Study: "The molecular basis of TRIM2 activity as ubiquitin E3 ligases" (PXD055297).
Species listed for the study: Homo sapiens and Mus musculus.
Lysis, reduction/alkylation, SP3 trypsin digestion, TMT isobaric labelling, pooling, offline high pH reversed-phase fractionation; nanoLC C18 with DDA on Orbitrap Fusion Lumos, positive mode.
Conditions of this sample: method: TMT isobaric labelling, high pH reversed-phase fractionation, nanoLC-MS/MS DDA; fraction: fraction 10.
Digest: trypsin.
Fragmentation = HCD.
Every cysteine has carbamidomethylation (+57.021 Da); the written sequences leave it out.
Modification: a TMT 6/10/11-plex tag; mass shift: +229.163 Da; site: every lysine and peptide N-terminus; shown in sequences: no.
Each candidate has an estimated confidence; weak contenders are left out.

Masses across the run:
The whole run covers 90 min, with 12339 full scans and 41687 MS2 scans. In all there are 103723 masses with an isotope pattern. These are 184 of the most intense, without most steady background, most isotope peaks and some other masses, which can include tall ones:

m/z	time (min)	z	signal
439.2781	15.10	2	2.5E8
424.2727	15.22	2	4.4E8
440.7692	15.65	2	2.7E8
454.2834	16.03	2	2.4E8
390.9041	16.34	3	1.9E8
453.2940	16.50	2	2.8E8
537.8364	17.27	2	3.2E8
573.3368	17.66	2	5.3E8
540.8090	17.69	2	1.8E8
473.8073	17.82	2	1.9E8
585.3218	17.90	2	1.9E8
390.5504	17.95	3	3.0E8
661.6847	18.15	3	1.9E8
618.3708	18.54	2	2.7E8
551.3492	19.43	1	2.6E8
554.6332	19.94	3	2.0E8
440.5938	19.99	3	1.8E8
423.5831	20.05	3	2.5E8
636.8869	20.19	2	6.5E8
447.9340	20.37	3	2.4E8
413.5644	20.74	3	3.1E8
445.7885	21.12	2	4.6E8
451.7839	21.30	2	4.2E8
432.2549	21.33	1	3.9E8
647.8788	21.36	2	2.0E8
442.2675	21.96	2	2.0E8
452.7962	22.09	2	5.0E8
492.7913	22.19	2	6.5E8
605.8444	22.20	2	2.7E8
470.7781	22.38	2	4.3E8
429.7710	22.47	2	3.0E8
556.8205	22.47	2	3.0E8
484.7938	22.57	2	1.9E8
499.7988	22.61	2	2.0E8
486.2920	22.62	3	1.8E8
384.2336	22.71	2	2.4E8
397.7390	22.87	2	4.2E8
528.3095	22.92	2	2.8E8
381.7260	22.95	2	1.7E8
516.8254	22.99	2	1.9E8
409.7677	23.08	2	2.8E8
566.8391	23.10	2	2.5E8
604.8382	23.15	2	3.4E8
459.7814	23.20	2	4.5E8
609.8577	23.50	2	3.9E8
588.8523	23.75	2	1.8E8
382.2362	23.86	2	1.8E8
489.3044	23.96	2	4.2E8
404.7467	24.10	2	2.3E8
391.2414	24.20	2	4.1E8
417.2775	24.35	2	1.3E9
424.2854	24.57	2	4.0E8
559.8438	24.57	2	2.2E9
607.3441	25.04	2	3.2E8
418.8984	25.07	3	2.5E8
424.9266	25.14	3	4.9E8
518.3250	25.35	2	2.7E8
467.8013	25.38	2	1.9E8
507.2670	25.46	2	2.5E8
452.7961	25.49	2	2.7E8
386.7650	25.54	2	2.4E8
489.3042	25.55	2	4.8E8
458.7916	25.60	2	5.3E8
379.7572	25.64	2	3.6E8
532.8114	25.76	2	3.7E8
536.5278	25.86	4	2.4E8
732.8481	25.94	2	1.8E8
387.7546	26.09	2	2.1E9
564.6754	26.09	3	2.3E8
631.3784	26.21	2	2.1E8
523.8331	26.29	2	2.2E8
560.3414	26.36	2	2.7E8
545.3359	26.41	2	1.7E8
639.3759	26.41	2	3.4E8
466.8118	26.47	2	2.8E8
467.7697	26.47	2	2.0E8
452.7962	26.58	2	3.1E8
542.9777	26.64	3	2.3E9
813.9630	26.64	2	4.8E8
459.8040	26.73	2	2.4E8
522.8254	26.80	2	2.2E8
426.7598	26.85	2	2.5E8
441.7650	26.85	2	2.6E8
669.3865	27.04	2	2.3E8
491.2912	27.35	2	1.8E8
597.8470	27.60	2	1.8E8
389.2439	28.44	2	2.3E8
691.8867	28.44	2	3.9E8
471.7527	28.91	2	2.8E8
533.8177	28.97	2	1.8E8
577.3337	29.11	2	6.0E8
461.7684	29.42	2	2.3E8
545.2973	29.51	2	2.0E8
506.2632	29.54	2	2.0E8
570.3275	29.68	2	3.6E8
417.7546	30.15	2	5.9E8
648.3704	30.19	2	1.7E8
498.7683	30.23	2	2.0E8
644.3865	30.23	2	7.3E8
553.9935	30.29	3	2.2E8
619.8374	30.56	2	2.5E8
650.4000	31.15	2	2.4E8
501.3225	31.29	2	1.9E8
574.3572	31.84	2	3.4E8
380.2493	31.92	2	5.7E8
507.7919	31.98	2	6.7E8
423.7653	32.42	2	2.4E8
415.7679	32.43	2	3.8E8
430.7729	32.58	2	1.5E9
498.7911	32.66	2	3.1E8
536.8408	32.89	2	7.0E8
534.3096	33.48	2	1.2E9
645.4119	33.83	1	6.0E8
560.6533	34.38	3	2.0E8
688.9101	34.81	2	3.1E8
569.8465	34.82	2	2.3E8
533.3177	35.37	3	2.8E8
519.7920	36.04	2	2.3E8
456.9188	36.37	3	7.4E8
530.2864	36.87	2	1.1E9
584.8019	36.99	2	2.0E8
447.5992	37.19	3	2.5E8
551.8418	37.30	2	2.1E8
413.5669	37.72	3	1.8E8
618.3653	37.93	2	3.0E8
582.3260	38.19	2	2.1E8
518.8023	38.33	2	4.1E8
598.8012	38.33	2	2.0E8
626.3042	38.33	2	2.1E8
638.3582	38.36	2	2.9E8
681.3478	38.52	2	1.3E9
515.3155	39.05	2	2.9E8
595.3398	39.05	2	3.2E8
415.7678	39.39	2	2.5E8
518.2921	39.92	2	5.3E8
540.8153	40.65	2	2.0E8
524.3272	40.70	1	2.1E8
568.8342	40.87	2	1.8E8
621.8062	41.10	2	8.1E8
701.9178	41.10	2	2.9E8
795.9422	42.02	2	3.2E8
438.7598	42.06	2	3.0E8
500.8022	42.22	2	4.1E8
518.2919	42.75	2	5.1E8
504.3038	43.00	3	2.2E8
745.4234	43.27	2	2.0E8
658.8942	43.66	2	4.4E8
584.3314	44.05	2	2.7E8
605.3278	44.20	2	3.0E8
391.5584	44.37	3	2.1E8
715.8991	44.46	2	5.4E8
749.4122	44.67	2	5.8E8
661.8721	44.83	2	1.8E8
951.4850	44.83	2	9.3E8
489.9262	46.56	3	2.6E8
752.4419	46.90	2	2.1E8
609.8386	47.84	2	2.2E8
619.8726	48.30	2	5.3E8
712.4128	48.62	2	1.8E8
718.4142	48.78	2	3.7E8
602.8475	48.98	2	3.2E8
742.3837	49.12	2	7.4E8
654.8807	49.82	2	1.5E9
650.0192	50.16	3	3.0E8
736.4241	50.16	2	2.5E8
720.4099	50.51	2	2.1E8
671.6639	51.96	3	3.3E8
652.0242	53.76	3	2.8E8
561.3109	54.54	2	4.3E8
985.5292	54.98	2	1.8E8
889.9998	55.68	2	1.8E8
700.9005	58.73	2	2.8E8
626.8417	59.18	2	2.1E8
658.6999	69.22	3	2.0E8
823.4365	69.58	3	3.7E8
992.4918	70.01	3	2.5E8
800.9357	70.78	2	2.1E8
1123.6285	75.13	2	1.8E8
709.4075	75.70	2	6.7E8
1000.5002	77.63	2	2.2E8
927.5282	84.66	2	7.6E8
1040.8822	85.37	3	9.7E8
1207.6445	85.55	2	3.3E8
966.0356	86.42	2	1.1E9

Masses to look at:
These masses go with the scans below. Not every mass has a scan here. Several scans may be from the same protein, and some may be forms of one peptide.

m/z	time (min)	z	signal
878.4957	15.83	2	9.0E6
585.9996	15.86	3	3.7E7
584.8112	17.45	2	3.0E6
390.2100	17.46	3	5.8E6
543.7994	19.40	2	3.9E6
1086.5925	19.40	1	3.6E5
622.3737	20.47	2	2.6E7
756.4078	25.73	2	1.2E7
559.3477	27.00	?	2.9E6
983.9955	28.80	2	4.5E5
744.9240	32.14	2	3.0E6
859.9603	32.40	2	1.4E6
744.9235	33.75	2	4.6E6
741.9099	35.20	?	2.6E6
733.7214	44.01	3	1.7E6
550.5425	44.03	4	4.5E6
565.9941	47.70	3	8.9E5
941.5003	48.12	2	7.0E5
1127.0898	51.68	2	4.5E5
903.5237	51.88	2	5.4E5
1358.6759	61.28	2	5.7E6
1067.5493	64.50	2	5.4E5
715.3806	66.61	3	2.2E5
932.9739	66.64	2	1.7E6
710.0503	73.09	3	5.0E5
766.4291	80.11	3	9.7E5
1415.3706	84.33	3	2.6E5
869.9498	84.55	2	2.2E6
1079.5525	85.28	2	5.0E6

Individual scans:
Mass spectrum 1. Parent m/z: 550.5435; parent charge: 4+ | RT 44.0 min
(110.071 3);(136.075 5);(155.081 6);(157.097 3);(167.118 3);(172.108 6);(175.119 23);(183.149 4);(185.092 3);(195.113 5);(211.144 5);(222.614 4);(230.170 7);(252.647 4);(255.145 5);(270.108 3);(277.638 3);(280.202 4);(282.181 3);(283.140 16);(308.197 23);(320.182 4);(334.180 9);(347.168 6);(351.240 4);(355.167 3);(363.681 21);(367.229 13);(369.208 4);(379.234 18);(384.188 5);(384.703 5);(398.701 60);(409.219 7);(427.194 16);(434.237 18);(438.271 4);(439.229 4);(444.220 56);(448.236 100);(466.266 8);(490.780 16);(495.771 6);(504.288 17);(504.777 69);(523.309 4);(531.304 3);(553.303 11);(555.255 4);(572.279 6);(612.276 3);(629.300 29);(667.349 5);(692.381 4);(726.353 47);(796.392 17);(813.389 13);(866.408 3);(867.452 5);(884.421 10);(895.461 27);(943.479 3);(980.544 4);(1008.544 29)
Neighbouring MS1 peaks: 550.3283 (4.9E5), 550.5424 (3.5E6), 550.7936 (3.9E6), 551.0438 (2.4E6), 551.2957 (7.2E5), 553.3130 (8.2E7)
Likeliest peptide: HHYEVIPPLASPGQPGDR
How sure: secure
Source protein: Proton-activated chloride channel (Pacc1, Q9D771)
Labelled peaks: 448.24 (b(5)^2) | 504.78 (b(6)^2) | 398.70 (b(4)^2) | 444.22 (y(4)) | 726.35 (y(7)) | 629.30 (y(6)) | 1008.54 (b(6)) | 895.46 (b(5)) | 308.20 (IPP internal) | 175.12 (y(1)) | 363.68 (y(7)^2) | 379.23 (PPLA internal) | 504.29 (b(2)) | 796.39 (b(4)) | 427.19 (y(4)-NH3) | 283.14 (PGQ internal) | 813.39 (y(8)) | 367.23 (b(1)) | 553.30 (b(7)^2) | 884.42 (y(9)) | 334.18 (b(3)^2) | 466.27 (PPLAS internal) | 230.17 (tag ion) | 347.17 (y(3)) | 495.77 (b(6)-H2O^2) | 572.28 (y(5)) | 155.08 (PG internal) | 667.35 (b(3)) | 136.08 (imm. Y) | 211.14 (IP internal) | 195.11 (PP internal) | 183.15 (IP-CO internal) | 252.65 (b(2)^2) | 439.23 (b(5)-H2O^2) | 369.21 (b(7)^3) | 555.26 (y(5)-NH3) | 222.61 (y(4)^2) | 282.18 (PLA internal) | 612.28 (y(6)-NH3) | 270.11 (PGD internal) | 355.17 (y(7)-NH3^2) | 167.12 (PP-CO internal) | 157.10 (SP-CO internal) | 277.64 (y(5)-H2O^2) | 185.09 (SP internal) | 110.07 (imm. H) | 866.41 (y(9)-H2O)

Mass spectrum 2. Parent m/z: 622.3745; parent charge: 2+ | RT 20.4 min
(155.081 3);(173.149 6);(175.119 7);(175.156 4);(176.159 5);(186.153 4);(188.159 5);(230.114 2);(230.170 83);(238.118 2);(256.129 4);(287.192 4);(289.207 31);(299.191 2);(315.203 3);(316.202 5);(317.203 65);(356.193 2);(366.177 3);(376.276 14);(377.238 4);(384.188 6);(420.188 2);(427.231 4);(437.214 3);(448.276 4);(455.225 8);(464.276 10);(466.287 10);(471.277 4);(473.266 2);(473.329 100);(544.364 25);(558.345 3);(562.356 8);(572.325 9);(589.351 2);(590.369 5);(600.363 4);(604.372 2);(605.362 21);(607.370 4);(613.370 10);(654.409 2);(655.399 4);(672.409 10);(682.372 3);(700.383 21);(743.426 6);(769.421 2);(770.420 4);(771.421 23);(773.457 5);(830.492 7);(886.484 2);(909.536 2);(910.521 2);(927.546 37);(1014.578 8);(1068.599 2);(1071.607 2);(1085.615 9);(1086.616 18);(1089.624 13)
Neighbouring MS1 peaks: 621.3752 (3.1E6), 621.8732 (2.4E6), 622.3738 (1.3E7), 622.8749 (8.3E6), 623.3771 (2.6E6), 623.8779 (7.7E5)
Likeliest peptide: SPGTQAPK
How sure: secure
Source protein: Nucleolar and coiled-body phosphoprotein 1 (Nolc1, E9Q5C9)
Labelled peaks: 473.33 (y(2)) | 230.17 (tag ion) | 317.20 (b(1)) | 927.55 (y(7)) | 289.21 (a(1)) | 544.36 (y(3)) | 771.42 (b(6)) | 700.38 (b(5)) | 376.28 (y(1)) | 464.28 (y(7)^2) | 613.37 (parent-H2O^2) | 572.33 (b(4)) | 455.23 (PGTQA internal) | 830.49 (y(6)) | 743.43 (a(6)) | 384.19 (PGTQ internal) | 655.40 (y(4)-NH3) | 471.28 (b(3)) | 256.13 (PGT internal) | 155.08 (PG internal) | 682.37 (b(5)-H2O) | 230.11 (TQ internal) | 909.54 (y(7)-H2O) | 238.12 (PGT-H2O internal) | 910.52 (y(7)-NH3)

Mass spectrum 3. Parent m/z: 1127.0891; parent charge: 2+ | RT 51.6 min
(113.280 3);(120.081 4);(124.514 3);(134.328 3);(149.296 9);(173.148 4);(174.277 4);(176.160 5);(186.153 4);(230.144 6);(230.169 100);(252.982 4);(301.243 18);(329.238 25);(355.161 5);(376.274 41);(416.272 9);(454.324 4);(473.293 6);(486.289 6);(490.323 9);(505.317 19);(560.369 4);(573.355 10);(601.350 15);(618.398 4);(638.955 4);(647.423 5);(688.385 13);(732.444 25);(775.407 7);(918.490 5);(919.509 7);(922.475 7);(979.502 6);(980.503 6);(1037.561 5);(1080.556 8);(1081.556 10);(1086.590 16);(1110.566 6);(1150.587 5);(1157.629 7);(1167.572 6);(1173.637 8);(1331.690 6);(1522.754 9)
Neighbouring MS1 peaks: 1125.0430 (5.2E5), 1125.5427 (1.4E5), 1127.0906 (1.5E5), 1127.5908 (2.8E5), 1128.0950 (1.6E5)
Likeliest peptide: VSGQSSFGTSPAADNIEK
How sure: secure
Source protein: OCIA domain-containing protein 1 (Ociad1, Q9CRD0)
Labelled peaks: 230.17 (tag ion) | 376.27 (y(1)) | 732.44 (y(4)) | 329.24 (b(1)) | 505.32 (y(2)) | 301.24 (a(1)) | 1086.59 (y(8)) | 601.35 (b(4)) | 688.39 (b(5)) | 1081.56 (b(9) 13C) | 573.36 (a(4)) | 416.27 (b(2)) | 1080.56 (b(9)) | 1173.64 (y(9)) | 775.41 (b(6)) | 922.48 (b(7)) | 1167.57 (b(10)) | 473.29 (b(3)) | 980.50 (b(8) 13C) | 979.50 (b(8)) | 1331.69 (y(11)) | 355.16 (PAAD internal) | 618.40 (y(3)) | 120.08 (imm. F)

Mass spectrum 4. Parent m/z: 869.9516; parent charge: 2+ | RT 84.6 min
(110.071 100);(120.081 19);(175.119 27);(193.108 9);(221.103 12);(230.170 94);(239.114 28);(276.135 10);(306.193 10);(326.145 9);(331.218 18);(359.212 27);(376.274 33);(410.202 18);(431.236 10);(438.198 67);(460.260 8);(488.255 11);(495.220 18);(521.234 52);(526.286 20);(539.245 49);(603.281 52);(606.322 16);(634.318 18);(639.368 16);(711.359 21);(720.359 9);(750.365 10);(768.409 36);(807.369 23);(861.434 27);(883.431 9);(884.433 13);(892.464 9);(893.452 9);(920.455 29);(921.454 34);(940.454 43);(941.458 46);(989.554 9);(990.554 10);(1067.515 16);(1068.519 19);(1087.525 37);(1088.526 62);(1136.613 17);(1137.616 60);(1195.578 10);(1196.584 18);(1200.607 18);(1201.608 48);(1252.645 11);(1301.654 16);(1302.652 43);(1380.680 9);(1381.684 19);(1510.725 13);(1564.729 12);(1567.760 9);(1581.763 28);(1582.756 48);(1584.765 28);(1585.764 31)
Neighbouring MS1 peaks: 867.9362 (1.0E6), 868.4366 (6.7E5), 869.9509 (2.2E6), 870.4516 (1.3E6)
Likeliest peptide: EEDFGLFQLAGQR
How sure: secure
Source protein: Glomulin (Glmn, Q8BZM1)
Labelled peaks: 230.17 (tag ion) | 603.28 (b(3)) | 920.46 (b(6)) | 175.12 (y(1)) | 861.43 (parent-NH3^2) | 359.21 (b(1)) | 807.37 (b(5)) | 120.08 (imm. F) | 1068.52 (b(7) 13C) | 331.22 (a(1)) | 1136.61 (y(10)) | 1067.52 (b(7)) | 488.26 (b(2)) | 431.24 (y(4)) | 990.55 (y(9) 13C) | 1195.58 (b(8)) | 989.55 (y(9)) | 1380.68 (y(12)) | 892.46 (a(6)) | 460.26 (a(2))

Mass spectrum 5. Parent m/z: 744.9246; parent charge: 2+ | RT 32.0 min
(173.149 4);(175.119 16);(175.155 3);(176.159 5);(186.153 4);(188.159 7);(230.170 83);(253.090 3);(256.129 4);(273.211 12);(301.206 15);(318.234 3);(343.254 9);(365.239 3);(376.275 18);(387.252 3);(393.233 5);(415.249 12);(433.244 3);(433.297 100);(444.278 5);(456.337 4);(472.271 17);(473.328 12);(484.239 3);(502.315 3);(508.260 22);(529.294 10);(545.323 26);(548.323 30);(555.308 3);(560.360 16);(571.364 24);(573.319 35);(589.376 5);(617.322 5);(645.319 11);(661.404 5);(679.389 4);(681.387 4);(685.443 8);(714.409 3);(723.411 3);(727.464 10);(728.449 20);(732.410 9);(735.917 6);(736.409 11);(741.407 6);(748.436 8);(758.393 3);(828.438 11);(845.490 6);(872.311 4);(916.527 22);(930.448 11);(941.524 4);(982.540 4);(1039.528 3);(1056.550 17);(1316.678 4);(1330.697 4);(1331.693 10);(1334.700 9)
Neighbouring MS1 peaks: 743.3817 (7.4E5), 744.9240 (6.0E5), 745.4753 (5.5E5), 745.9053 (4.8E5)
Likeliest peptide: ANGTPASLN[Deamidated]GK
How sure: secure
Source protein: Nucleolar and coiled-body phosphoprotein 1 (Nolc1, E9Q5C9)
Labelled peaks: 433.30 (y(2)) | 230.17 (tag ion) | 573.32 (b(4)) | 548.32 (y(3)) | 545.32 (a(4)) | 916.53 (y(7)) | 376.28 (y(1)) | 1056.55 (b(9)) | 472.27 (b(3)) | 301.21 (b(1)) | 273.21 (a(1)) | 415.25 (b(2)) | 828.44 (b(7)) | 736.41 (parent-NH3^2) | 529.29 (y(9)-NH3^2) | 748.44 (y(5)) | 741.41 (b(6)) | 735.92 (parent-H2O^2) | 661.40 (y(4)) | 444.28 (a(3)) | 941.52 (b(8)) | 256.13 (GTP internal) | 555.31 (b(4)-H2O) | 387.25 (a(2)) | 484.24 (PASLN[Deamidated] internal) | 1039.53 (b(9)-NH3)

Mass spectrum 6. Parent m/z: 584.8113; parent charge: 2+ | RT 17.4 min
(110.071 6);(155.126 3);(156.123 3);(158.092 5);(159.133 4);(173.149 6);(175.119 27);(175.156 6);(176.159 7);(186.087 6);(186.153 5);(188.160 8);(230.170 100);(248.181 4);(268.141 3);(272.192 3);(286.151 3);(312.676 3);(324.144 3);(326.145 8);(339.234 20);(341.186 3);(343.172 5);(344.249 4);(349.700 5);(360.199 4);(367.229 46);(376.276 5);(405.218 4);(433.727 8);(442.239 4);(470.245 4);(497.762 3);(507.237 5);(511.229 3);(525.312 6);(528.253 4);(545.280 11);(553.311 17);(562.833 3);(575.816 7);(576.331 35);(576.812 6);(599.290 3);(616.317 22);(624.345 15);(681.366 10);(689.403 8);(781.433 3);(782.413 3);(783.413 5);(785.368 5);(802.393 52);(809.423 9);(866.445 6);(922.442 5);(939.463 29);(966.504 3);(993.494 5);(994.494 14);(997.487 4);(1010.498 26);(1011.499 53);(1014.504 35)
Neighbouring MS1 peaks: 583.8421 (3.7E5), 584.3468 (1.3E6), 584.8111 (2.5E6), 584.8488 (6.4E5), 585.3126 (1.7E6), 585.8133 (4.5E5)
Likeliest peptide: HWAGQGQR
How sure: secure
Source protein: Protein SCO2 homolog, mitochondrial (Sco2, Q8VCL2)
Labelled peaks: 230.17 (tag ion) | 802.39 (y(7)) | 367.23 (b(1)) | 175.12 (y(1)) | 616.32 (y(6)) | 339.23 (a(1)) | 553.31 (b(2)) | 624.35 (b(3)) | 994.49 (b(7)) | 545.28 (y(5)) | 681.37 (b(4)) | 809.42 (b(5)) | 433.73 (b(6)^2) | 186.09 (GQ internal) | 110.07 (imm. H) | 525.31 (a(2)) | 866.45 (b(6)) | 785.37 (y(7)-NH3) | 158.09 (y(1)-NH3) | 343.17 (y(3)-NH3) | 360.20 (y(3)) | 470.25 (y(4)-H2O) | 528.25 (y(5)-NH3) | 405.22 (b(5)^2) | 286.15 (y(2)-NH3) | 599.29 (y(6)-NH3) | 966.50 (a(7)) | 497.76 (b(7)^2) | 781.43 (a(5)) | 341.19 (b(4)^2)

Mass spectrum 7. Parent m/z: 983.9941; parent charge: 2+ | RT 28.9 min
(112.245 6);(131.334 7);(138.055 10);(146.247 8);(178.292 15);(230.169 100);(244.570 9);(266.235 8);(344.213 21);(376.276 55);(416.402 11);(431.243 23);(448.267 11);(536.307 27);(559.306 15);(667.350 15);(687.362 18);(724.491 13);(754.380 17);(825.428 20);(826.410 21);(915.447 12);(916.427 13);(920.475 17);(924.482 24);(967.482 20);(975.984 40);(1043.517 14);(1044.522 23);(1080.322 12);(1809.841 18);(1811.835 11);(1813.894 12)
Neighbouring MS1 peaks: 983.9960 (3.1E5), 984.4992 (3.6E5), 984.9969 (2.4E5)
Likeliest peptide: NSQQNNQVASMCK
How sure: secure
Source protein: Glomulin (Glmn, Q8BZM1)
Labelled peaks: 230.17 (tag ion) | 376.28 (y(1)) | 536.31 (y(2)) | 924.48 (y(6)) | 431.24 (b(2)) | 344.21 (b(1)) | 825.43 (y(5)) | 687.36 (b(4)) | 754.38 (y(4)) | 559.31 (b(3)) | 667.35 (y(3)) | 1043.52 (b(7)) | 915.45 (b(6))

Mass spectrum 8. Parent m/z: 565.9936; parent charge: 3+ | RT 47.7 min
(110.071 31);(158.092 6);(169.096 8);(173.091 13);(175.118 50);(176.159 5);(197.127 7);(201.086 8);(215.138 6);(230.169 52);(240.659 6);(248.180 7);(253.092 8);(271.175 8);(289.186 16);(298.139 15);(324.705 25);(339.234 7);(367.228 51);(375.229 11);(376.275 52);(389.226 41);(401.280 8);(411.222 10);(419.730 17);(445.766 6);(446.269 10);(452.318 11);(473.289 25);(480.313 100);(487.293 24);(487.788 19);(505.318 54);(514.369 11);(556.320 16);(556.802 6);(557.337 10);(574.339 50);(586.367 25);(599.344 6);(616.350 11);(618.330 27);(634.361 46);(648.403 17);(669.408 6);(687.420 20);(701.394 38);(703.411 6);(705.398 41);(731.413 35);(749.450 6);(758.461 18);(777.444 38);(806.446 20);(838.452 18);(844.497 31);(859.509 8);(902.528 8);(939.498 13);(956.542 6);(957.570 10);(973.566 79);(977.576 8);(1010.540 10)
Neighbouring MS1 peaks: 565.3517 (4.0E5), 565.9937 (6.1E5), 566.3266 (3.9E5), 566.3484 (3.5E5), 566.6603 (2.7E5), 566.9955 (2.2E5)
Likeliest peptide: HLPAELTAEEK
How sure: secure
Source protein: RNA-binding region-containing protein 3 (Rnpc3, Q3UZ01)
Labelled peaks: 480.31 (b(2)) | 973.57 (b(7)-H2O) | 505.32 (y(2)) | 376.28 (y(1)) | 230.17 (tag ion) | 367.23 (b(1)) | 634.36 (y(3)) | 705.40 (y(4)) | 389.23 (b(5)^2) | 777.44 (b(5)) | 110.07 (imm. H) | 324.71 (b(4)^2) | 806.45 (y(5)) | 648.40 (b(4)) | 289.19 (b(3)^2) | 298.14 (PAE internal) | 173.09 (TA internal) | 616.35 (y(3)-H2O) | 452.32 (a(2)) | 411.22 (LPAE internal) | 169.10 (PA internal) | 201.09 (AE internal) | 339.23 (a(1)) | 197.13 (LT-H2O internal) | 240.66 (b(2)^2) | 749.45 (a(5)) | 445.77 (b(6)^2) | 215.14 (LT internal)
Further peaks fit a co-eluting peptide: TAATIATHDLQAVR, charge 3, m/z 566.32; its peaks: 175.12 (y(1)) | 473.29 (b(3)) | 574.34 (b(4)) | 586.37 (y(5)) | 687.42 (b(5)) | 701.39 (y(6)) | 758.46 (b(6)) | 838.45 (y(7)) | 859.51 (b(7)) | 939.50 (y(8)) | 1010.54 (y(9))

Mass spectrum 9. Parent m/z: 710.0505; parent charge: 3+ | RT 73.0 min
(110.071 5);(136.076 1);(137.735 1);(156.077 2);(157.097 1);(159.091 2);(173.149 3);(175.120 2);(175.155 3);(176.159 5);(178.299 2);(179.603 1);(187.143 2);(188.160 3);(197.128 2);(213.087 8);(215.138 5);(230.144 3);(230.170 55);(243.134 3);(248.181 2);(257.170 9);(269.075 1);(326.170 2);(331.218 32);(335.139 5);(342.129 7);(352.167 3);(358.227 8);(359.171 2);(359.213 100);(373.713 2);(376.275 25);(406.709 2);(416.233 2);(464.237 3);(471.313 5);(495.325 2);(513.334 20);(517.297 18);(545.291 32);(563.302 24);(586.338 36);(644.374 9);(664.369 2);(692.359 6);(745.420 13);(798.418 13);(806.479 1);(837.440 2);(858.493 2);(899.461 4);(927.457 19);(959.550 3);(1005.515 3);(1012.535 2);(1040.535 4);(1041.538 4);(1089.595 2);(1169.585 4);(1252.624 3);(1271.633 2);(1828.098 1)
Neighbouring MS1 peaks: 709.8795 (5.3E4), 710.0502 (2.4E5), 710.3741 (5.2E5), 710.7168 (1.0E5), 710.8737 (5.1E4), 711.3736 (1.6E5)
Likeliest peptide: QLDPDELETITMHK
How sure: secure
Source protein: UDP-glucose:glycoprotein glucosyltransferase 1 (Uggt1, Q6P5E4)
Labelled peaks: 230.17 (tag ion) | 586.34 (b(3)) | 376.28 (y(1)) | 513.33 (y(2)) | 927.46 (b(6)) | 745.42 (y(4)) | 798.42 (b(5)) | 257.17 (y(2)^2) | 644.37 (y(3)) | 358.23 (b(1)) | 342.13 (PDE internal) | 110.07 (imm. H) | 471.31 (b(2)) | 1041.54 (b(7) 13C) | 1040.54 (b(7)) | 899.46 (a(6)) | 1169.59 (b(8)) | 1252.62 (b(9)-H2O) | 959.55 (y(6)) | 326.17 (LDP internal) | 495.33 (y(2)-H2O)

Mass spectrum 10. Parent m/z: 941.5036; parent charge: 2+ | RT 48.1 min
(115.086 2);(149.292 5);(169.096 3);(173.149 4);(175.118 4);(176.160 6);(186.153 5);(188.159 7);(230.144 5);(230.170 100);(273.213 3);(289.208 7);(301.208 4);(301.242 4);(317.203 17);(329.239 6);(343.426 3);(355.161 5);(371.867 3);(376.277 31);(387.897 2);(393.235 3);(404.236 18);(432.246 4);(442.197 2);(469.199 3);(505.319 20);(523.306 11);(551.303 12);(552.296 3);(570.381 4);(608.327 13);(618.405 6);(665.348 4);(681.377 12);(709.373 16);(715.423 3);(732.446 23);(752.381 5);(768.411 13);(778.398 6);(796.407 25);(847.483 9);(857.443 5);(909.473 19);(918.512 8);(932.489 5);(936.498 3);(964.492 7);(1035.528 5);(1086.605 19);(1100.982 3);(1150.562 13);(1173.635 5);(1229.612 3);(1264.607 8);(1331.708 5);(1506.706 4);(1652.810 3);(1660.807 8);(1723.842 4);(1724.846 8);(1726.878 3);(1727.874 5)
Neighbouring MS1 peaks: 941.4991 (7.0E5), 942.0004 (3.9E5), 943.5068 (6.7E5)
Relative to scan 3, the neutral mass is about 371.17 Da lighter. Shared peaks include scan 3's y(1), y(2), y(3), y(4), y(8), y(9) and y(11). Moved by the same mass: that scan's b(6) to 404.24 (b(2) here), b(7) to 551.30 (b(3) here), b(8) to 608.33 (b(4) here), b(9) to 709.37 (b(5) here), b(10) to 796.41 (b(6) here).
Likeliest peptide: SSFGTSPAADNIEK
How sure: secure
Source protein: OCIA domain-containing protein 1 (Ociad1, Q9CRD0)
Labelled peaks: 230.17 (tag ion) | 376.28 (y(1)) | 796.41 (b(6)) | 732.45 (y(4)) | 505.32 (y(2)) | 1086.61 (y(8)) | 404.24 (b(2)) | 317.20 (b(1)) | 709.37 (b(5)) | 768.41 (a(6)) | 1150.56 (b(10)) | 608.33 (b(4)) | 681.38 (a(5)) | 551.30 (b(3)) | 523.31 (a(3)) | 847.48 (y(5)) | 1264.61 (b(11)) | 918.51 (y(6)) | 964.49 (b(8)) | 289.21 (a(1)) | 778.40 (b(6)-H2O) | 618.41 (y(3)) | 355.16 (PAAD internal) | 1173.64 (y(9)) | 932.49 (parent-H2O^2) | 1035.53 (b(9)) | 1331.71 (y(11)) | 169.10 (PA internal) | 715.42 (y(4)-NH3) | 936.50 (a(8))

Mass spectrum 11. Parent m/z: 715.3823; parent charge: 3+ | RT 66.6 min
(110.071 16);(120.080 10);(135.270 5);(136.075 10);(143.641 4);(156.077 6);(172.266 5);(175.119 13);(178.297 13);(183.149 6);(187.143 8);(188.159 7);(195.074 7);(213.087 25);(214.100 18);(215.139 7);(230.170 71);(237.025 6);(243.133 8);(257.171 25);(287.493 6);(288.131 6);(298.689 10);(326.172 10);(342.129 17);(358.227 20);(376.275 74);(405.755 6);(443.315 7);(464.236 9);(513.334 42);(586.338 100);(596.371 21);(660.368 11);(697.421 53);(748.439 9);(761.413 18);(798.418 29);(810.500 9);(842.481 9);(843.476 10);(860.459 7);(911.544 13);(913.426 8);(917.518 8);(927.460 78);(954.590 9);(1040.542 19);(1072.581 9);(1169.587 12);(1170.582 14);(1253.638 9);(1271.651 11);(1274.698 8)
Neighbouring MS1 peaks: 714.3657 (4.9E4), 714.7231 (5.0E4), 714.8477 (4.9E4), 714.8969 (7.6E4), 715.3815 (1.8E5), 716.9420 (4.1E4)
Compared with scan 9, the neutral mass is about 16.00 Da heavier. Recurring here: scan 9's b(3), b(5), b(6), b(7), b(8), y(1), y(2) and y(2)^2. Shifted by that mass: scan 9's y(3) to 660.37, y(4) to 761.41.
Likeliest peptide: QLDPDELETITM[Oxidation]HK
How sure: secure
Source protein: UDP-glucose:glycoprotein glucosyltransferase 1 (Uggt1, Q6P5E4)
Labelled peaks: 586.34 (b(3)) | 927.46 (b(6)) | 376.28 (y(1)) | 230.17 (tag ion) | 697.42 (y(4)-CH4SO) | 513.33 (y(2)) | 798.42 (b(5)) | 257.17 (y(2)^2) | 213.09 (DP internal) | 596.37 (y(3)-CH4SO) | 358.23 (b(1)) | 1040.54 (b(7)) | 761.41 (y(4)) | 342.13 (PDE internal) | 110.07 (imm. H) | 1170.58 (b(8) 13C) | 911.54 (y(6)-CH4SO) | 1169.59 (b(8)) | 660.37 (y(3)) | 326.17 (LDP internal) | 810.50 (y(5)-CH4SO) | 187.14 (TI-CO internal) | 243.13 (EL internal) | 443.32 (a(2)) | 215.14 (TI internal)

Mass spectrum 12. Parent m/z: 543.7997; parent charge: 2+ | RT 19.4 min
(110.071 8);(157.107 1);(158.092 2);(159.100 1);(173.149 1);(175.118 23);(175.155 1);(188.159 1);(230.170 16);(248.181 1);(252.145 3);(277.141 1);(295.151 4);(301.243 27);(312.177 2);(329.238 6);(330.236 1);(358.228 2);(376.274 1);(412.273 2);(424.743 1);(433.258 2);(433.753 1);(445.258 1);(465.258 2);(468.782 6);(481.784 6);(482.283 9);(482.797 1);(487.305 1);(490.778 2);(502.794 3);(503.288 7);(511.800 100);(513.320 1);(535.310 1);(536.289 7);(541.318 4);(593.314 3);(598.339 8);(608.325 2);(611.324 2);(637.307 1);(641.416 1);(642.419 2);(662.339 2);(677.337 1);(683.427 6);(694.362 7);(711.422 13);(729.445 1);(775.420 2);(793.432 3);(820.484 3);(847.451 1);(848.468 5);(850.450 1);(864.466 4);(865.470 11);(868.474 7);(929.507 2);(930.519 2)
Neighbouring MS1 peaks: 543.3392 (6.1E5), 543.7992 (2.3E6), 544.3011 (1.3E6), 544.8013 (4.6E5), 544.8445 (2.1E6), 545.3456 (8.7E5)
Likeliest peptide: VM[Oxidation]EGLHR
How sure: secure
Source protein: UDP-glucose:glycoprotein glucosyltransferase 1 (Uggt1, Q6P5E4)
Labelled peaks: 511.80 (parent-CH4SO^2) | 301.24 (a(1)) | 175.12 (y(1)) | 230.17 (tag ion) | 711.42 (b(5)-CH4SO) | 482.28 (y(4)) | 598.34 (b(4)-CH4SO) | 110.07 (imm. H) | 694.36 (y(6)-CH4SO) | 329.24 (b(1)) | 541.32 (b(3)-CH4SO) | 295.15 (y(2)-NH3) | 593.31 (y(5)-H2O) | 158.09 (y(1)-NH3) | 611.32 (y(5)) | 775.42 (b(5)) | 662.34 (b(4)) | 312.18 (y(2)) | 412.27 (b(2)-CH4SO) | 465.26 (y(4)-NH3) | 157.11 (y(1)-H2O)

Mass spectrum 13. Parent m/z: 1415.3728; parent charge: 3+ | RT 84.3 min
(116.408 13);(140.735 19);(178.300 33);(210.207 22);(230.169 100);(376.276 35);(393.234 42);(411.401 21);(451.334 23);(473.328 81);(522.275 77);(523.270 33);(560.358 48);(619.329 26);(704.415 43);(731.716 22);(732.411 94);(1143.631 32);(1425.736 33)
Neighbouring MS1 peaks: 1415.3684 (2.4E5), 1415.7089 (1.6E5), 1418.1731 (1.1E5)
Likeliest peptide: YEPIPFSASMNESTPTGITDHIAQGPEPNLEESPK as its M+2 isotope
How sure: uncertain
Source protein: OCIA domain-containing protein 1 (Ociad1, Q9CRD0), if the peptide is right
Labelled peaks: 230.17 (tag ion) | 732.41 (b(4)) | 473.33 (y(2)) | 522.28 (b(2)) | 560.36 (y(3)) | 704.42 (a(4)) | 393.23 (b(1)) | 376.28 (y(1)) | 1425.74 (y(11)) | 619.33 (b(3))

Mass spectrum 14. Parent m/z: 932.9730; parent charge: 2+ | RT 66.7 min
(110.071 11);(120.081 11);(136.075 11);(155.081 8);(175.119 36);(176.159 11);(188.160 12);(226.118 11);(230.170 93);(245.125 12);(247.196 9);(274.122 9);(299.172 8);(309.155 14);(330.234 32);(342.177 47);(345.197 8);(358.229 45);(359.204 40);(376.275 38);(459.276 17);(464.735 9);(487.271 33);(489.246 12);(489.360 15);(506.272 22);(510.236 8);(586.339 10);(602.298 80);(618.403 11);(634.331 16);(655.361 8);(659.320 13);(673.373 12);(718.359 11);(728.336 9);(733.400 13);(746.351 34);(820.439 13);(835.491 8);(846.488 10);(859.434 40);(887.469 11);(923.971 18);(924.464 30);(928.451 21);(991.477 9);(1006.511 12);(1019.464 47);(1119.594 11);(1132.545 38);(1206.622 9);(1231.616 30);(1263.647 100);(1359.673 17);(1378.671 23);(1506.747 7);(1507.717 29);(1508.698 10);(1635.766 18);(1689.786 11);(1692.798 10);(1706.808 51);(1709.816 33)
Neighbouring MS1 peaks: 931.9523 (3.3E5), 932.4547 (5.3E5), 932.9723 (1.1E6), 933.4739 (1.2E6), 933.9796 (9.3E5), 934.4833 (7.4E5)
Likeliest peptide: QEDGSLCLVQFPSR
How sure: secure
Source protein: Signal recognition particle 19 kDa protein (Srp19, Q9D7A6)
Labelled peaks: 1263.65 (y(11)) | 230.17 (tag ion) | 602.30 (b(3)) | 1019.46 (b(7)) | 342.18 (y(3)-NH3) | 358.23 (b(1)) | 359.20 (y(3)) | 859.43 (b(6)) | 1132.55 (b(8)) | 175.12 (y(1)) | 746.35 (b(5)) | 487.27 (b(2)) | 330.23 (a(1)) | 924.46 (parent-NH3^2) | 1231.62 (b(9)) | 1507.72 (y(13)) | 1378.67 (y(12)) | 506.27 (y(4)) | 923.97 (parent-H2O^2) | 1359.67 (b(10)) | 459.28 (a(2)) | 634.33 (y(5)) | 659.32 (b(4)) | 733.40 (y(6)) | 1006.51 (y(8)) | 489.25 (y(4)-NH3) | 245.13 (y(2)-NH3) | 120.08 (imm. F) | 1119.59 (y(9)) | 718.36 (a(5)) | 846.49 (y(7)) | 728.34 (b(5)-H2O) | 1206.62 (y(10)) | 274.12 (LC internal) | 1506.75 (b(11))

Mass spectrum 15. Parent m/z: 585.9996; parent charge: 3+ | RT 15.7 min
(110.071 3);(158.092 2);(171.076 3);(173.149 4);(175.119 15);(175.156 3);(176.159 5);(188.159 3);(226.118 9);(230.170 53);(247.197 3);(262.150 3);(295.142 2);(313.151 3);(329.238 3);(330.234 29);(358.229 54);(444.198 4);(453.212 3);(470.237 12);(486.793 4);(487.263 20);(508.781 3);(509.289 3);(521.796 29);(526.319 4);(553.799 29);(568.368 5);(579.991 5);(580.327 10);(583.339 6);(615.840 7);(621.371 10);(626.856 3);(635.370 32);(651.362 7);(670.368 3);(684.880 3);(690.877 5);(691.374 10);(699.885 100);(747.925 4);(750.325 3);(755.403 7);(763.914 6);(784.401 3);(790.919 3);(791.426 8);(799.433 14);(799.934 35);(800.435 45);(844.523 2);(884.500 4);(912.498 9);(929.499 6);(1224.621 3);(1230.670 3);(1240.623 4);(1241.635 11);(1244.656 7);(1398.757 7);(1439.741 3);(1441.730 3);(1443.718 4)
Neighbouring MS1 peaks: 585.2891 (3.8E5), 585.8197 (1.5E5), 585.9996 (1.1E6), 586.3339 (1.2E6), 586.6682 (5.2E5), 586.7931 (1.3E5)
Likeliest peptide: QPAGSNQKPQSR
How sure: secure
Source protein: Nucleolar and coiled-body phosphoprotein 1 (Nolc1, E9Q5C9)
Labelled peaks: 699.89 (y(11)^2) | 358.23 (b(1)) | 230.17 (tag ion) | 635.37 (b(8)^2) | 330.23 (a(1)) | 487.26 (y(4)) | 175.12 (y(1)) | 470.24 (y(4)-NH3) | 580.33 (parent-NH3^3) | 691.37 (y(11)-NH3^2) | 226.12 (PQ internal) | 615.84 (y(9)^2) | 1398.76 (y(11)) | 651.36 (y(10)^2) | 583.34 (b(4)) | 579.99 (parent-H2O^3) | 690.88 (y(11)-H2O^2) | 526.32 (b(3)) | 747.93 (b(10)^2) | 486.79 (y(6)^2) | 509.29 (b(3)-NH3) | 626.86 (b(8)-NH3^2) | 670.37 (b(5)) | 1230.67 (y(9)) | 313.15 (PQS internal) | 262.15 (y(2)) | 158.09 (y(1)-NH3) | 844.52 (y(5)) | 295.14 (PQS-H2O internal)

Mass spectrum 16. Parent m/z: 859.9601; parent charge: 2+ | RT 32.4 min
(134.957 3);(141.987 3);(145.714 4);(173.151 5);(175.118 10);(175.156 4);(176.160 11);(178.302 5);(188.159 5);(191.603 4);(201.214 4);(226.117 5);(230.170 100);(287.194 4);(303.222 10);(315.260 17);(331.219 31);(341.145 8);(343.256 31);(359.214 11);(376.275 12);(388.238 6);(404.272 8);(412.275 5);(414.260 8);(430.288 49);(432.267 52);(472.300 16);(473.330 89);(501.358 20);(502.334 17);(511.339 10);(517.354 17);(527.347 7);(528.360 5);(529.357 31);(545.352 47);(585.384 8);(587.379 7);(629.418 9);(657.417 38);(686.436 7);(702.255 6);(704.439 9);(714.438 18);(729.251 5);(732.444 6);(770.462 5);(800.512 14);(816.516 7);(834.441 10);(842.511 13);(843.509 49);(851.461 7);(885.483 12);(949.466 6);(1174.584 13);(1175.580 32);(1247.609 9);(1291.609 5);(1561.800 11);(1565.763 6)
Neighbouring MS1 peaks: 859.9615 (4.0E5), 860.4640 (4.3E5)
Likeliest peptide: TTLPQDCSNPK
How sure: secure
Source protein: Beta-galactosidase (Glb1, P23780)
Labelled peaks: 230.17 (tag ion) | 473.33 (y(2)) | 432.27 (b(2)) | 545.35 (b(3)) | 331.22 (b(1)) | 517.35 (a(3)) | 1174.58 (y(8)) | 376.28 (y(1)) | 885.48 (b(6)) | 834.44 (y(5)) | 303.22 (a(1)) | 414.26 (b(2)-H2O) | 404.27 (a(2)) | 341.15 (PQD internal) | 587.38 (y(3)) | 851.46 (parent-NH3^2) | 527.35 (b(3)-H2O) | 949.47 (y(6)) | 702.26 (PQDCSN internal) | 770.46 (b(5))

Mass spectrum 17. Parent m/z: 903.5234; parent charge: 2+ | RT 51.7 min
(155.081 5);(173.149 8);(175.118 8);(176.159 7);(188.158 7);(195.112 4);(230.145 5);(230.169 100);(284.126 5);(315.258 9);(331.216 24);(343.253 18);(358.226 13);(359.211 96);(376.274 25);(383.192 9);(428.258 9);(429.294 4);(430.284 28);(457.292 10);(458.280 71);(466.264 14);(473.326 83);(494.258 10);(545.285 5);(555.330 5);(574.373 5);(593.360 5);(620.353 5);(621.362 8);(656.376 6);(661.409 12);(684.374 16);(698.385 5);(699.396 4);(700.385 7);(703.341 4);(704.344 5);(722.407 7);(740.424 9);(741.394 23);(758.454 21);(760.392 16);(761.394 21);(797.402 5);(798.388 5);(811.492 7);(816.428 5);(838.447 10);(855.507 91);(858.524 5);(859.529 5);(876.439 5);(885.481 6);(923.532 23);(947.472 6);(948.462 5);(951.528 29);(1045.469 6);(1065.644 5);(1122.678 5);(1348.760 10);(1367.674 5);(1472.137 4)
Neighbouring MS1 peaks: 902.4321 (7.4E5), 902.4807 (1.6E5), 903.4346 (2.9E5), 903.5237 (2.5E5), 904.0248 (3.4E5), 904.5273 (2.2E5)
Likeliest peptide: EVPEGPIPPSTPK
How sure: secure
Source protein: Beta-galactosidase (Glb1, P23780)
Labelled peaks: 230.17 (tag ion) | 359.21 (b(1)) | 855.51 (y(6)) | 473.33 (y(2)) | 458.28 (b(2)) | 951.53 (b(7)) | 430.28 (a(2)) | 376.27 (y(1)) | 331.22 (a(1)) | 741.39 (b(5)) | 923.53 (a(7)) | 758.45 (y(5)) | 684.37 (b(4)) | 661.41 (y(4)) | 838.45 (b(6)) | 494.26 (PEGPI internal) | 1348.76 (y(11)) | 428.26 (y(6)^2) | 383.19 (VPEG internal) | 656.38 (a(4)) | 155.08 (GP internal) | 574.37 (y(3)) | 555.33 (b(3)) | 1065.64 (y(8)) | 195.11 (PP internal)
Further peaks fit a co-eluting peptide: QEESLMPSQAVK, charge 2, m/z 902.99; its peaks: 703.34 (b(4)) | 816.43 (b(5)) | 858.52 (y(6)) | 947.47 (b(6))

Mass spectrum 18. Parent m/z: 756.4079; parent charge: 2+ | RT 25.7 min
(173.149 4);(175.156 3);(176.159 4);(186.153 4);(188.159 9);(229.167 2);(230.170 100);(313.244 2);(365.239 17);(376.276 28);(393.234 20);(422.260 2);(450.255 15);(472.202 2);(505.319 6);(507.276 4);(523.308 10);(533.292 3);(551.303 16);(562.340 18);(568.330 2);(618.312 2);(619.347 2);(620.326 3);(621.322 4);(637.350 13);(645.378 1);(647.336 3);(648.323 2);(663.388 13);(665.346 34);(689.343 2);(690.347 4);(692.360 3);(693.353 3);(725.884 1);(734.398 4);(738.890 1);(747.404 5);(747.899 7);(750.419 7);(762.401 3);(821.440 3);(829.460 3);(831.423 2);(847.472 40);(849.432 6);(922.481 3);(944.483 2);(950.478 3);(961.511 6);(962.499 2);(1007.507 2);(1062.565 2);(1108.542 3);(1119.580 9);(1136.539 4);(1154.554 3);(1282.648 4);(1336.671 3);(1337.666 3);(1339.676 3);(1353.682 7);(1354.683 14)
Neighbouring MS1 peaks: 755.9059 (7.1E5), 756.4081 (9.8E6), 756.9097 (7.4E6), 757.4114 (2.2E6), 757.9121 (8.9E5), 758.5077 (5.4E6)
Likeliest peptide: YGTNPSTGEK
How sure: secure
Source protein: RING-type E3 ubiquitin-protein ligase PPIL2 (Ppil2, Q9D787)
Labelled peaks: 230.17 (tag ion) | 847.47 (y(6)) | 665.35 (b(4)) | 376.28 (y(1)) | 393.23 (b(1)) | 562.34 (y(3)) | 365.24 (a(1)) | 551.30 (b(3)) | 450.26 (b(2)) | 663.39 (y(4)) | 637.35 (a(4)) | 523.31 (a(3)) | 1119.58 (y(9)) | 750.42 (y(5)) | 747.90 (parent-NH3^2) | 961.51 (y(7)) | 505.32 (y(2)) | 849.43 (b(6)) | 747.40 (parent-H2O^2) | 1136.54 (b(9)) | 829.46 (y(6)-H2O) | 647.34 (b(4)-H2O) | 950.48 (b(7)) | 762.40 (b(5)) | 821.44 (a(6)) | 922.48 (a(7)) | 533.29 (b(3)-H2O) | 1108.54 (a(9)) | 1062.57 (y(8)) | 944.48 (y(7)-NH3) | 1007.51 (b(8)) | 472.20 (PSTGE internal) | 422.26 (a(2)) | 648.32 (b(4)-NH3) | 831.42 (b(6)-H2O) | 645.38 (y(4)-H2O)

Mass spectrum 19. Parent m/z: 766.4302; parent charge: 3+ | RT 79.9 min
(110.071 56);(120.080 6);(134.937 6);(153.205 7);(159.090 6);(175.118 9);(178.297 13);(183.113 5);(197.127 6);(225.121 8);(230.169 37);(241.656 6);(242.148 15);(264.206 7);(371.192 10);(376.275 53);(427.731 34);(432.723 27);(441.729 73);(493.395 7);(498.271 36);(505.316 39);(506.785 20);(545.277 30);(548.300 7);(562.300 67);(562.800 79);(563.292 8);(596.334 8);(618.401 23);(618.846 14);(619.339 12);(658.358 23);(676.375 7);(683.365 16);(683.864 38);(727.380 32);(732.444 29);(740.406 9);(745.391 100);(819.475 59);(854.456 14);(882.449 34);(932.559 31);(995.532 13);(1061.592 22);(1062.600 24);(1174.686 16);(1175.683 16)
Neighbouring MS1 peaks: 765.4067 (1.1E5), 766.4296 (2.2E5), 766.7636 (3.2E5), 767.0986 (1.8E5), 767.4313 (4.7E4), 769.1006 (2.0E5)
Likeliest peptide: EGEISHLQLEISNLEK
How sure: secure
Source protein: TATA element modulatory factor (Tmf1, B9EKI3)
Labelled peaks: 745.39 (b(5)) | 562.80 (b(8)^2 13C) | 441.73 (b(6)^2) | 562.30 (b(8)^2) | 819.48 (y(5)) | 110.07 (imm. H) | 376.28 (y(1)) | 505.32 (y(2)) | 230.17 (tag ion) | 498.27 (b(7)^2) | 882.45 (b(6)) | 727.38 (b(5)-H2O) | 932.56 (y(6)) | 545.28 (b(3)) | 732.44 (y(4)) | 432.72 (b(6)-H2O^2) | 1062.60 (y(7) 13C) | 658.36 (b(4)) | 618.40 (y(3)) | 1061.59 (y(7)) | 1175.68 (y(8) 13C) | 683.37 (b(10)^2) | 1174.69 (y(8)) | 242.15 (LQ internal) | 854.46 (a(6)) | 618.85 (b(9)^2) | 995.53 (b(7)) | 371.19 (QLE internal)

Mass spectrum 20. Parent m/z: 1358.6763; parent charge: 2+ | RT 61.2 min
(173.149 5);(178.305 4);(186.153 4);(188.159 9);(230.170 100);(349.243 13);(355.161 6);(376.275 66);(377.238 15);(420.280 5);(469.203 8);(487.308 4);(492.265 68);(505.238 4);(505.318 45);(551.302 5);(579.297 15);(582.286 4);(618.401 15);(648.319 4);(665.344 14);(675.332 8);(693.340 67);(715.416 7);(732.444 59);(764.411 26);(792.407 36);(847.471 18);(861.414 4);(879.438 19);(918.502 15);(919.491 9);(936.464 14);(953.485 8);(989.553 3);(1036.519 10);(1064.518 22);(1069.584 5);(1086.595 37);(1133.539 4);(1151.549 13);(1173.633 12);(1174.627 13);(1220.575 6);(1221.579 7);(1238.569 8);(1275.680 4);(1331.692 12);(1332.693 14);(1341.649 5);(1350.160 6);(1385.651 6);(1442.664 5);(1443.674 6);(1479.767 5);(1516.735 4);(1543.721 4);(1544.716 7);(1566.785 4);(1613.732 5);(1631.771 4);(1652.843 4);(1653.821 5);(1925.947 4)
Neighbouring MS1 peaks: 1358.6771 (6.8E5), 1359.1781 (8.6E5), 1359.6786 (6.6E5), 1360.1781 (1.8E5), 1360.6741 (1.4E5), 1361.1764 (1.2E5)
Against scan 3, the neutral mass is about 463.17 Da heavier. The peaks in common include scan 3's y(1), y(2), y(3), y(4), y(8), y(9) and y(11). Shifted by that mass: scan 3's b(1) to 792.41 (b(5) here), b(2) to 879.44 (b(6) here), b(3) to 936.46 (b(7) here), b(4) to 1064.52 (b(8) here), b(5) to 1151.55 (b(9) here).
Likeliest peptide: FDSNVSGQSSFGTSPAADNIEK
How sure: secure
Source protein: OCIA domain-containing protein 1 (Ociad1, Q9CRD0)
Labelled peaks: 230.17 (tag ion) | 492.27 (b(2)) | 693.34 (b(4)) | 376.28 (y(1)) | 732.44 (y(4)) | 505.32 (y(2)) | 1086.60 (y(8)) | 792.41 (b(5)) | 764.41 (a(5)) | 1064.52 (b(8)) | 879.44 (b(6)) | 847.47 (y(5)) | 918.50 (y(6)) | 377.24 (b(1)) | 618.40 (y(3)) | 579.30 (b(3)) | 665.34 (a(4)) | 1332.69 (y(11) 13C) | 936.46 (b(7)) | 1174.63 (y(9) 13C) | 1151.55 (b(9)) | 349.24 (a(1)) | 1331.69 (y(11)) | 1173.63 (y(9)) | 1036.52 (a(8)) | 469.20 (PAADN internal) | 675.33 (b(4)-H2O) | 1221.58 (b(10)-H2O 13C) | 1544.72 (b(13) 13C) | 715.42 (y(4)-NH3) | 1385.65 (b(11)) | 1443.67 (b(12) 13C) | 355.16 (PAAD internal) | 1220.58 (b(10)-H2O) | 1350.16 (parent-NH3^2) | 1442.66 (b(12)) | 1613.73 (b(14)-NH3) | 551.30 (a(3)) | 1652.84 (y(14)) | 487.31 (y(2)-H2O) | 582.29 (PAADNI internal) | 1543.72 (b(13)) | 1133.54 (b(9)-H2O) | 989.55 (y(7))

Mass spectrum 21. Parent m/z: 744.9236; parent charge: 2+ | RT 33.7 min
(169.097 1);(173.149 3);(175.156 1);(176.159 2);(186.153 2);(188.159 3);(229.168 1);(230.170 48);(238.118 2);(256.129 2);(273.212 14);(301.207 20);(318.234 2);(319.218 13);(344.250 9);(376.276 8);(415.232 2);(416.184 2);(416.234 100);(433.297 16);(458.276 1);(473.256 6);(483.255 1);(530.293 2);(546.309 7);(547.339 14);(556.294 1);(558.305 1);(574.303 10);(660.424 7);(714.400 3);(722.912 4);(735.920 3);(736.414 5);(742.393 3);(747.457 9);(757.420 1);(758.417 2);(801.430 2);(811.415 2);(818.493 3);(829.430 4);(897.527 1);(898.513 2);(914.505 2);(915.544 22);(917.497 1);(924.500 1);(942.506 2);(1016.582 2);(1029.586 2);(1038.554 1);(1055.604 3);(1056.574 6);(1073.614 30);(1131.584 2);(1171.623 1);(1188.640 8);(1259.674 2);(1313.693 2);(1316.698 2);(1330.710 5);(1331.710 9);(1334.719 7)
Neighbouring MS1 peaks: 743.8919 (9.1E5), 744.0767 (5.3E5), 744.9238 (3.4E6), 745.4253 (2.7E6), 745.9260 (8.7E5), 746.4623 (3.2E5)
The same precursor as scan 5, but 2 min later. A modification may sit on another residue here, which would move the fragments between the two sites. The peaks in common include that scan's b(1), y(1) and y(2).
Likeliest peptide: AN[Deamidated]GTPASLNGK
How sure: secure
Source protein: Nucleolar and coiled-body phosphoprotein 1 (Nolc1, E9Q5C9)
Labelled peaks: 416.23 (b(2)) | 230.17 (tag ion) | 1073.61 (y(9)) | 915.54 (y(7)) | 301.21 (b(1)) | 433.30 (y(2)) | 547.34 (y(3)) | 273.21 (a(1)) | 574.30 (b(4)) | 747.46 (y(5)) | 376.28 (y(1)) | 1188.64 (y(10)) | 660.42 (y(4)) | 546.31 (a(4)) | 473.26 (b(3)) | 736.41 (parent-NH3^2) | 829.43 (b(7)) | 742.39 (b(6)) | 735.92 (parent-H2O^2) | 1055.60 (y(9)-H2O) | 714.40 (a(6)) | 818.49 (y(6)) | 256.13 (GTP internal) | 898.51 (y(7)-NH3) | 238.12 (GTP-H2O internal) | 801.43 (a(7)) | 942.51 (b(8)) | 811.42 (b(7)-H2O) | 924.50 (b(8)-H2O) | 1171.62 (y(10)-NH3) | 458.28 (y(7)^2) | 483.26 (PASLN internal) | 556.29 (b(4)-H2O) | 169.10 (PA internal) | 897.53 (y(7)-H2O)

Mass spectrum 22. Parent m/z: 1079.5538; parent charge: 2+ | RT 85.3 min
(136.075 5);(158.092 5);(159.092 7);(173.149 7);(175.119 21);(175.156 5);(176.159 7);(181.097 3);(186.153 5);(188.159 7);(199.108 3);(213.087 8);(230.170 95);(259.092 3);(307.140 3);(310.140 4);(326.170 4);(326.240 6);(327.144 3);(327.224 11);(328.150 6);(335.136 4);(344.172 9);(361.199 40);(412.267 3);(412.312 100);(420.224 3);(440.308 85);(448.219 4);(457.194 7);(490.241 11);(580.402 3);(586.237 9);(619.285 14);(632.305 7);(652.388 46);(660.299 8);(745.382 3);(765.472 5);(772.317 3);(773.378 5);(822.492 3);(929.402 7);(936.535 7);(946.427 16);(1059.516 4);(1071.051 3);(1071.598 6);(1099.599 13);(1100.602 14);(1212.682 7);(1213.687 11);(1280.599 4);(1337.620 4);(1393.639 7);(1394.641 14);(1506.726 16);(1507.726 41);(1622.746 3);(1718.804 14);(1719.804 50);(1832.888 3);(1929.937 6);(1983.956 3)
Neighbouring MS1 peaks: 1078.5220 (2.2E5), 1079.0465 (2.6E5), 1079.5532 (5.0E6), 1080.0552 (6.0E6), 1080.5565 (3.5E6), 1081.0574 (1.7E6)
Likeliest peptide: PIPDIGGGYIPTEEEWR
How sure: secure
Source protein: OCIA domain-containing protein 1 (Ociad1, Q9CRD0)
Labelled peaks: 412.31 (a(2)) | 230.17 (tag ion) | 440.31 (b(2)) | 652.39 (b(4)) | 361.20 (y(2)) | 175.12 (y(1)) | 946.43 (y(7)) | 1506.73 (y(13)) | 1100.60 (b(9) 13C) | 1718.80 (y(15)) | 619.29 (y(4)) | 1099.60 (b(9)) | 327.22 (b(1)) | 490.24 (y(3)) | 1213.69 (b(10) 13C) | 586.24 (PTEEE internal) | 344.17 (y(2)-NH3) | 660.30 (y(11)-NH3^2) | 213.09 (PD internal) | 1212.68 (b(10)) | 929.40 (y(7)-NH3) | 159.09 (imm. W) | 457.19 (PTEE internal) | 1393.64 (y(12)) | 936.54 (b(8)) | 1071.60 (a(9)) | 328.15 (PTE internal) | 765.47 (b(5)) | 158.09 (y(1)-NH3) | 136.08 (imm. Y) | 335.14 (GGGY internal) | 310.14 (PTE-H2O internal) | 1059.52 (y(8)) | 326.17 (IPD internal) | 199.11 (PT internal) | 822.49 (b(6)) | 259.09 (EE internal) | 772.32 (PTEEEW internal) | 1071.05 (parent-NH3^2) | 181.10 (PT-H2O internal)

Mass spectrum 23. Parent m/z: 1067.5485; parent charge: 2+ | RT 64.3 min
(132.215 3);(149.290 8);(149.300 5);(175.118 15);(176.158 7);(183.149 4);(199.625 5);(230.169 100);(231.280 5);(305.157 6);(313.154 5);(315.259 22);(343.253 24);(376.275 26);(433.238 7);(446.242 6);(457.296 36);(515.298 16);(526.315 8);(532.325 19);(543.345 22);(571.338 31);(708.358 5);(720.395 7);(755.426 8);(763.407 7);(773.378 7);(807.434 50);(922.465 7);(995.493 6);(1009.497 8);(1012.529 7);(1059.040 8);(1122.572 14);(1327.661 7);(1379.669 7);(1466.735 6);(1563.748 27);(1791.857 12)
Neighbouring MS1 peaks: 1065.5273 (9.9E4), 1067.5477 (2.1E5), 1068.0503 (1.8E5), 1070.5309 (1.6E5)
Likeliest peptide: INNPSQEISDSSTPIFR
How sure: secure
Source protein: UDP-glucose:glycoprotein glucosyltransferase 1 (Uggt1, Q6P5E4)
Labelled peaks: 230.17 (tag ion) | 807.43 (y(7)) | 457.30 (b(2)) | 571.34 (b(3)) | 1563.75 (y(14)) | 343.25 (b(1)) | 315.26 (a(1)) | 543.35 (a(3)) | 532.33 (y(4)) | 515.30 (y(4)-NH3) | 175.12 (y(1)) | 1122.57 (y(10)) | 1791.86 (y(16)) | 1009.50 (y(9)) | 1059.04 (parent-NH3^2) | 755.43 (b(5)) | 1327.66 (b(10)) | 720.40 (y(6)) | 773.38 (y(14)-H2O^2) | 922.47 (y(8)) | 1379.67 (y(12)) | 1012.53 (b(7)) | 305.16 (y(2)-NH3) | 995.49 (b(7)-NH3) | 1466.74 (y(13))

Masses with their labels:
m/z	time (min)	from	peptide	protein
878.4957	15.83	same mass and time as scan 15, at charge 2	QPAGSNQKPQSR	Nolc1
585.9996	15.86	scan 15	QPAGSNQKPQSR	Nolc1
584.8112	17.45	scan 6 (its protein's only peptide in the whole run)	HWAGQGQR	Sco2 (rests on one peptide)
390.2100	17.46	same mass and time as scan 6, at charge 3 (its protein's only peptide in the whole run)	HWAGQGQR	Sco2 (rests on one peptide)
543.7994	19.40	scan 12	VM[Oxidation]EGLHR	Uggt1
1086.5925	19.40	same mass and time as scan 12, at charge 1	VM[Oxidation]EGLHR	Uggt1
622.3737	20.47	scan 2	SPGTQAPK	Nolc1
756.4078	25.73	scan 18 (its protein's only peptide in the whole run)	YGTNPSTGEK	Ppil2 (rests on one peptide)
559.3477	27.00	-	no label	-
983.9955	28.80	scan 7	NSQQNNQVASMCK	Glmn
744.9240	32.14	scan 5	ANGTPASLN[Deamidated]GK	Nolc1
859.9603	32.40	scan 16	TTLPQDCSNPK	Glb1
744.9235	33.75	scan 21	AN[Deamidated]GTPASLNGK	Nolc1
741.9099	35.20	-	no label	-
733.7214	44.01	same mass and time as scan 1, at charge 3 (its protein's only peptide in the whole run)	HHYEVIPPLASPGQPGDR	Pacc1 (rests on one peptide)
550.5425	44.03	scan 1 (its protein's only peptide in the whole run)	HHYEVIPPLASPGQPGDR	Pacc1 (rests on one peptide)
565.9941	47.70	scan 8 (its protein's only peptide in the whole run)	HLPAELTAEEK	Rnpc3 (rests on one peptide)
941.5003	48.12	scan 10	SSFGTSPAADNIEK	Ociad1
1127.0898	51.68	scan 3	VSGQSSFGTSPAADNIEK	Ociad1
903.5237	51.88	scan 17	EVPEGPIPPSTPK	Glb1
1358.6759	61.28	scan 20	FDSNVSGQSSFGTSPAADNIEK	Ociad1
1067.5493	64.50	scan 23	INNPSQEISDSSTPIFR	Uggt1
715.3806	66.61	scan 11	QLDPDELETITM[Oxidation]HK	Uggt1
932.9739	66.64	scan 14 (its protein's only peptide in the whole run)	QEDGSLCLVQFPSR	Srp19 (rests on one peptide)
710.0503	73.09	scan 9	QLDPDELETITMHK	Uggt1
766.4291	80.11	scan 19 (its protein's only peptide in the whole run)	EGEISHLQLEISNLEK	Tmf1 (rests on one peptide)
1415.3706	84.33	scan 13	YEPIPFSASMNESTPTGITDHIAQGPEPNLEESPK as its M+2 isotope (uncertain)	Ociad1, if the peptide is right
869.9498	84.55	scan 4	EEDFGLFQLAGQR	Glmn
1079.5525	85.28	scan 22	PIPDIGGGYIPTEEEWR	Ociad1

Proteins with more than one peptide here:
- Scans 2, 5, 15 and 21: 3 peptides of Nucleolar and coiled-body phosphoprotein 1 (Nolc1, E9Q5C9). These scans cover residues 312-319, 414-425 and 548-558 of its 702 residues.
- Scans 3, 10, 20 and 22: 4 peptides of OCIA domain-containing protein 1 (Ociad1, Q9CRD0). These scans cover residues 17-33 and 134-155 of its 247 residues. Scan 13 may belong here too.
- Scans 4 and 7: 2 peptides of Glomulin (Glmn, Q8BZM1). These scans cover residues 23-35 and 524-536 of its 596 residues.
- Scans 9, 11, 12 and 23: 3 peptides of UDP-glucose:glycoprotein glucosyltransferase 1 (Uggt1, Q6P5E4). These scans cover residues 420-426, 645-658 and 796-812 of its 1551 residues.
- Scans 16 and 17: 2 peptides of Beta-galactosidase (Glb1, P23780). These scans cover residues 360-372 and 421-431 of its 647 residues.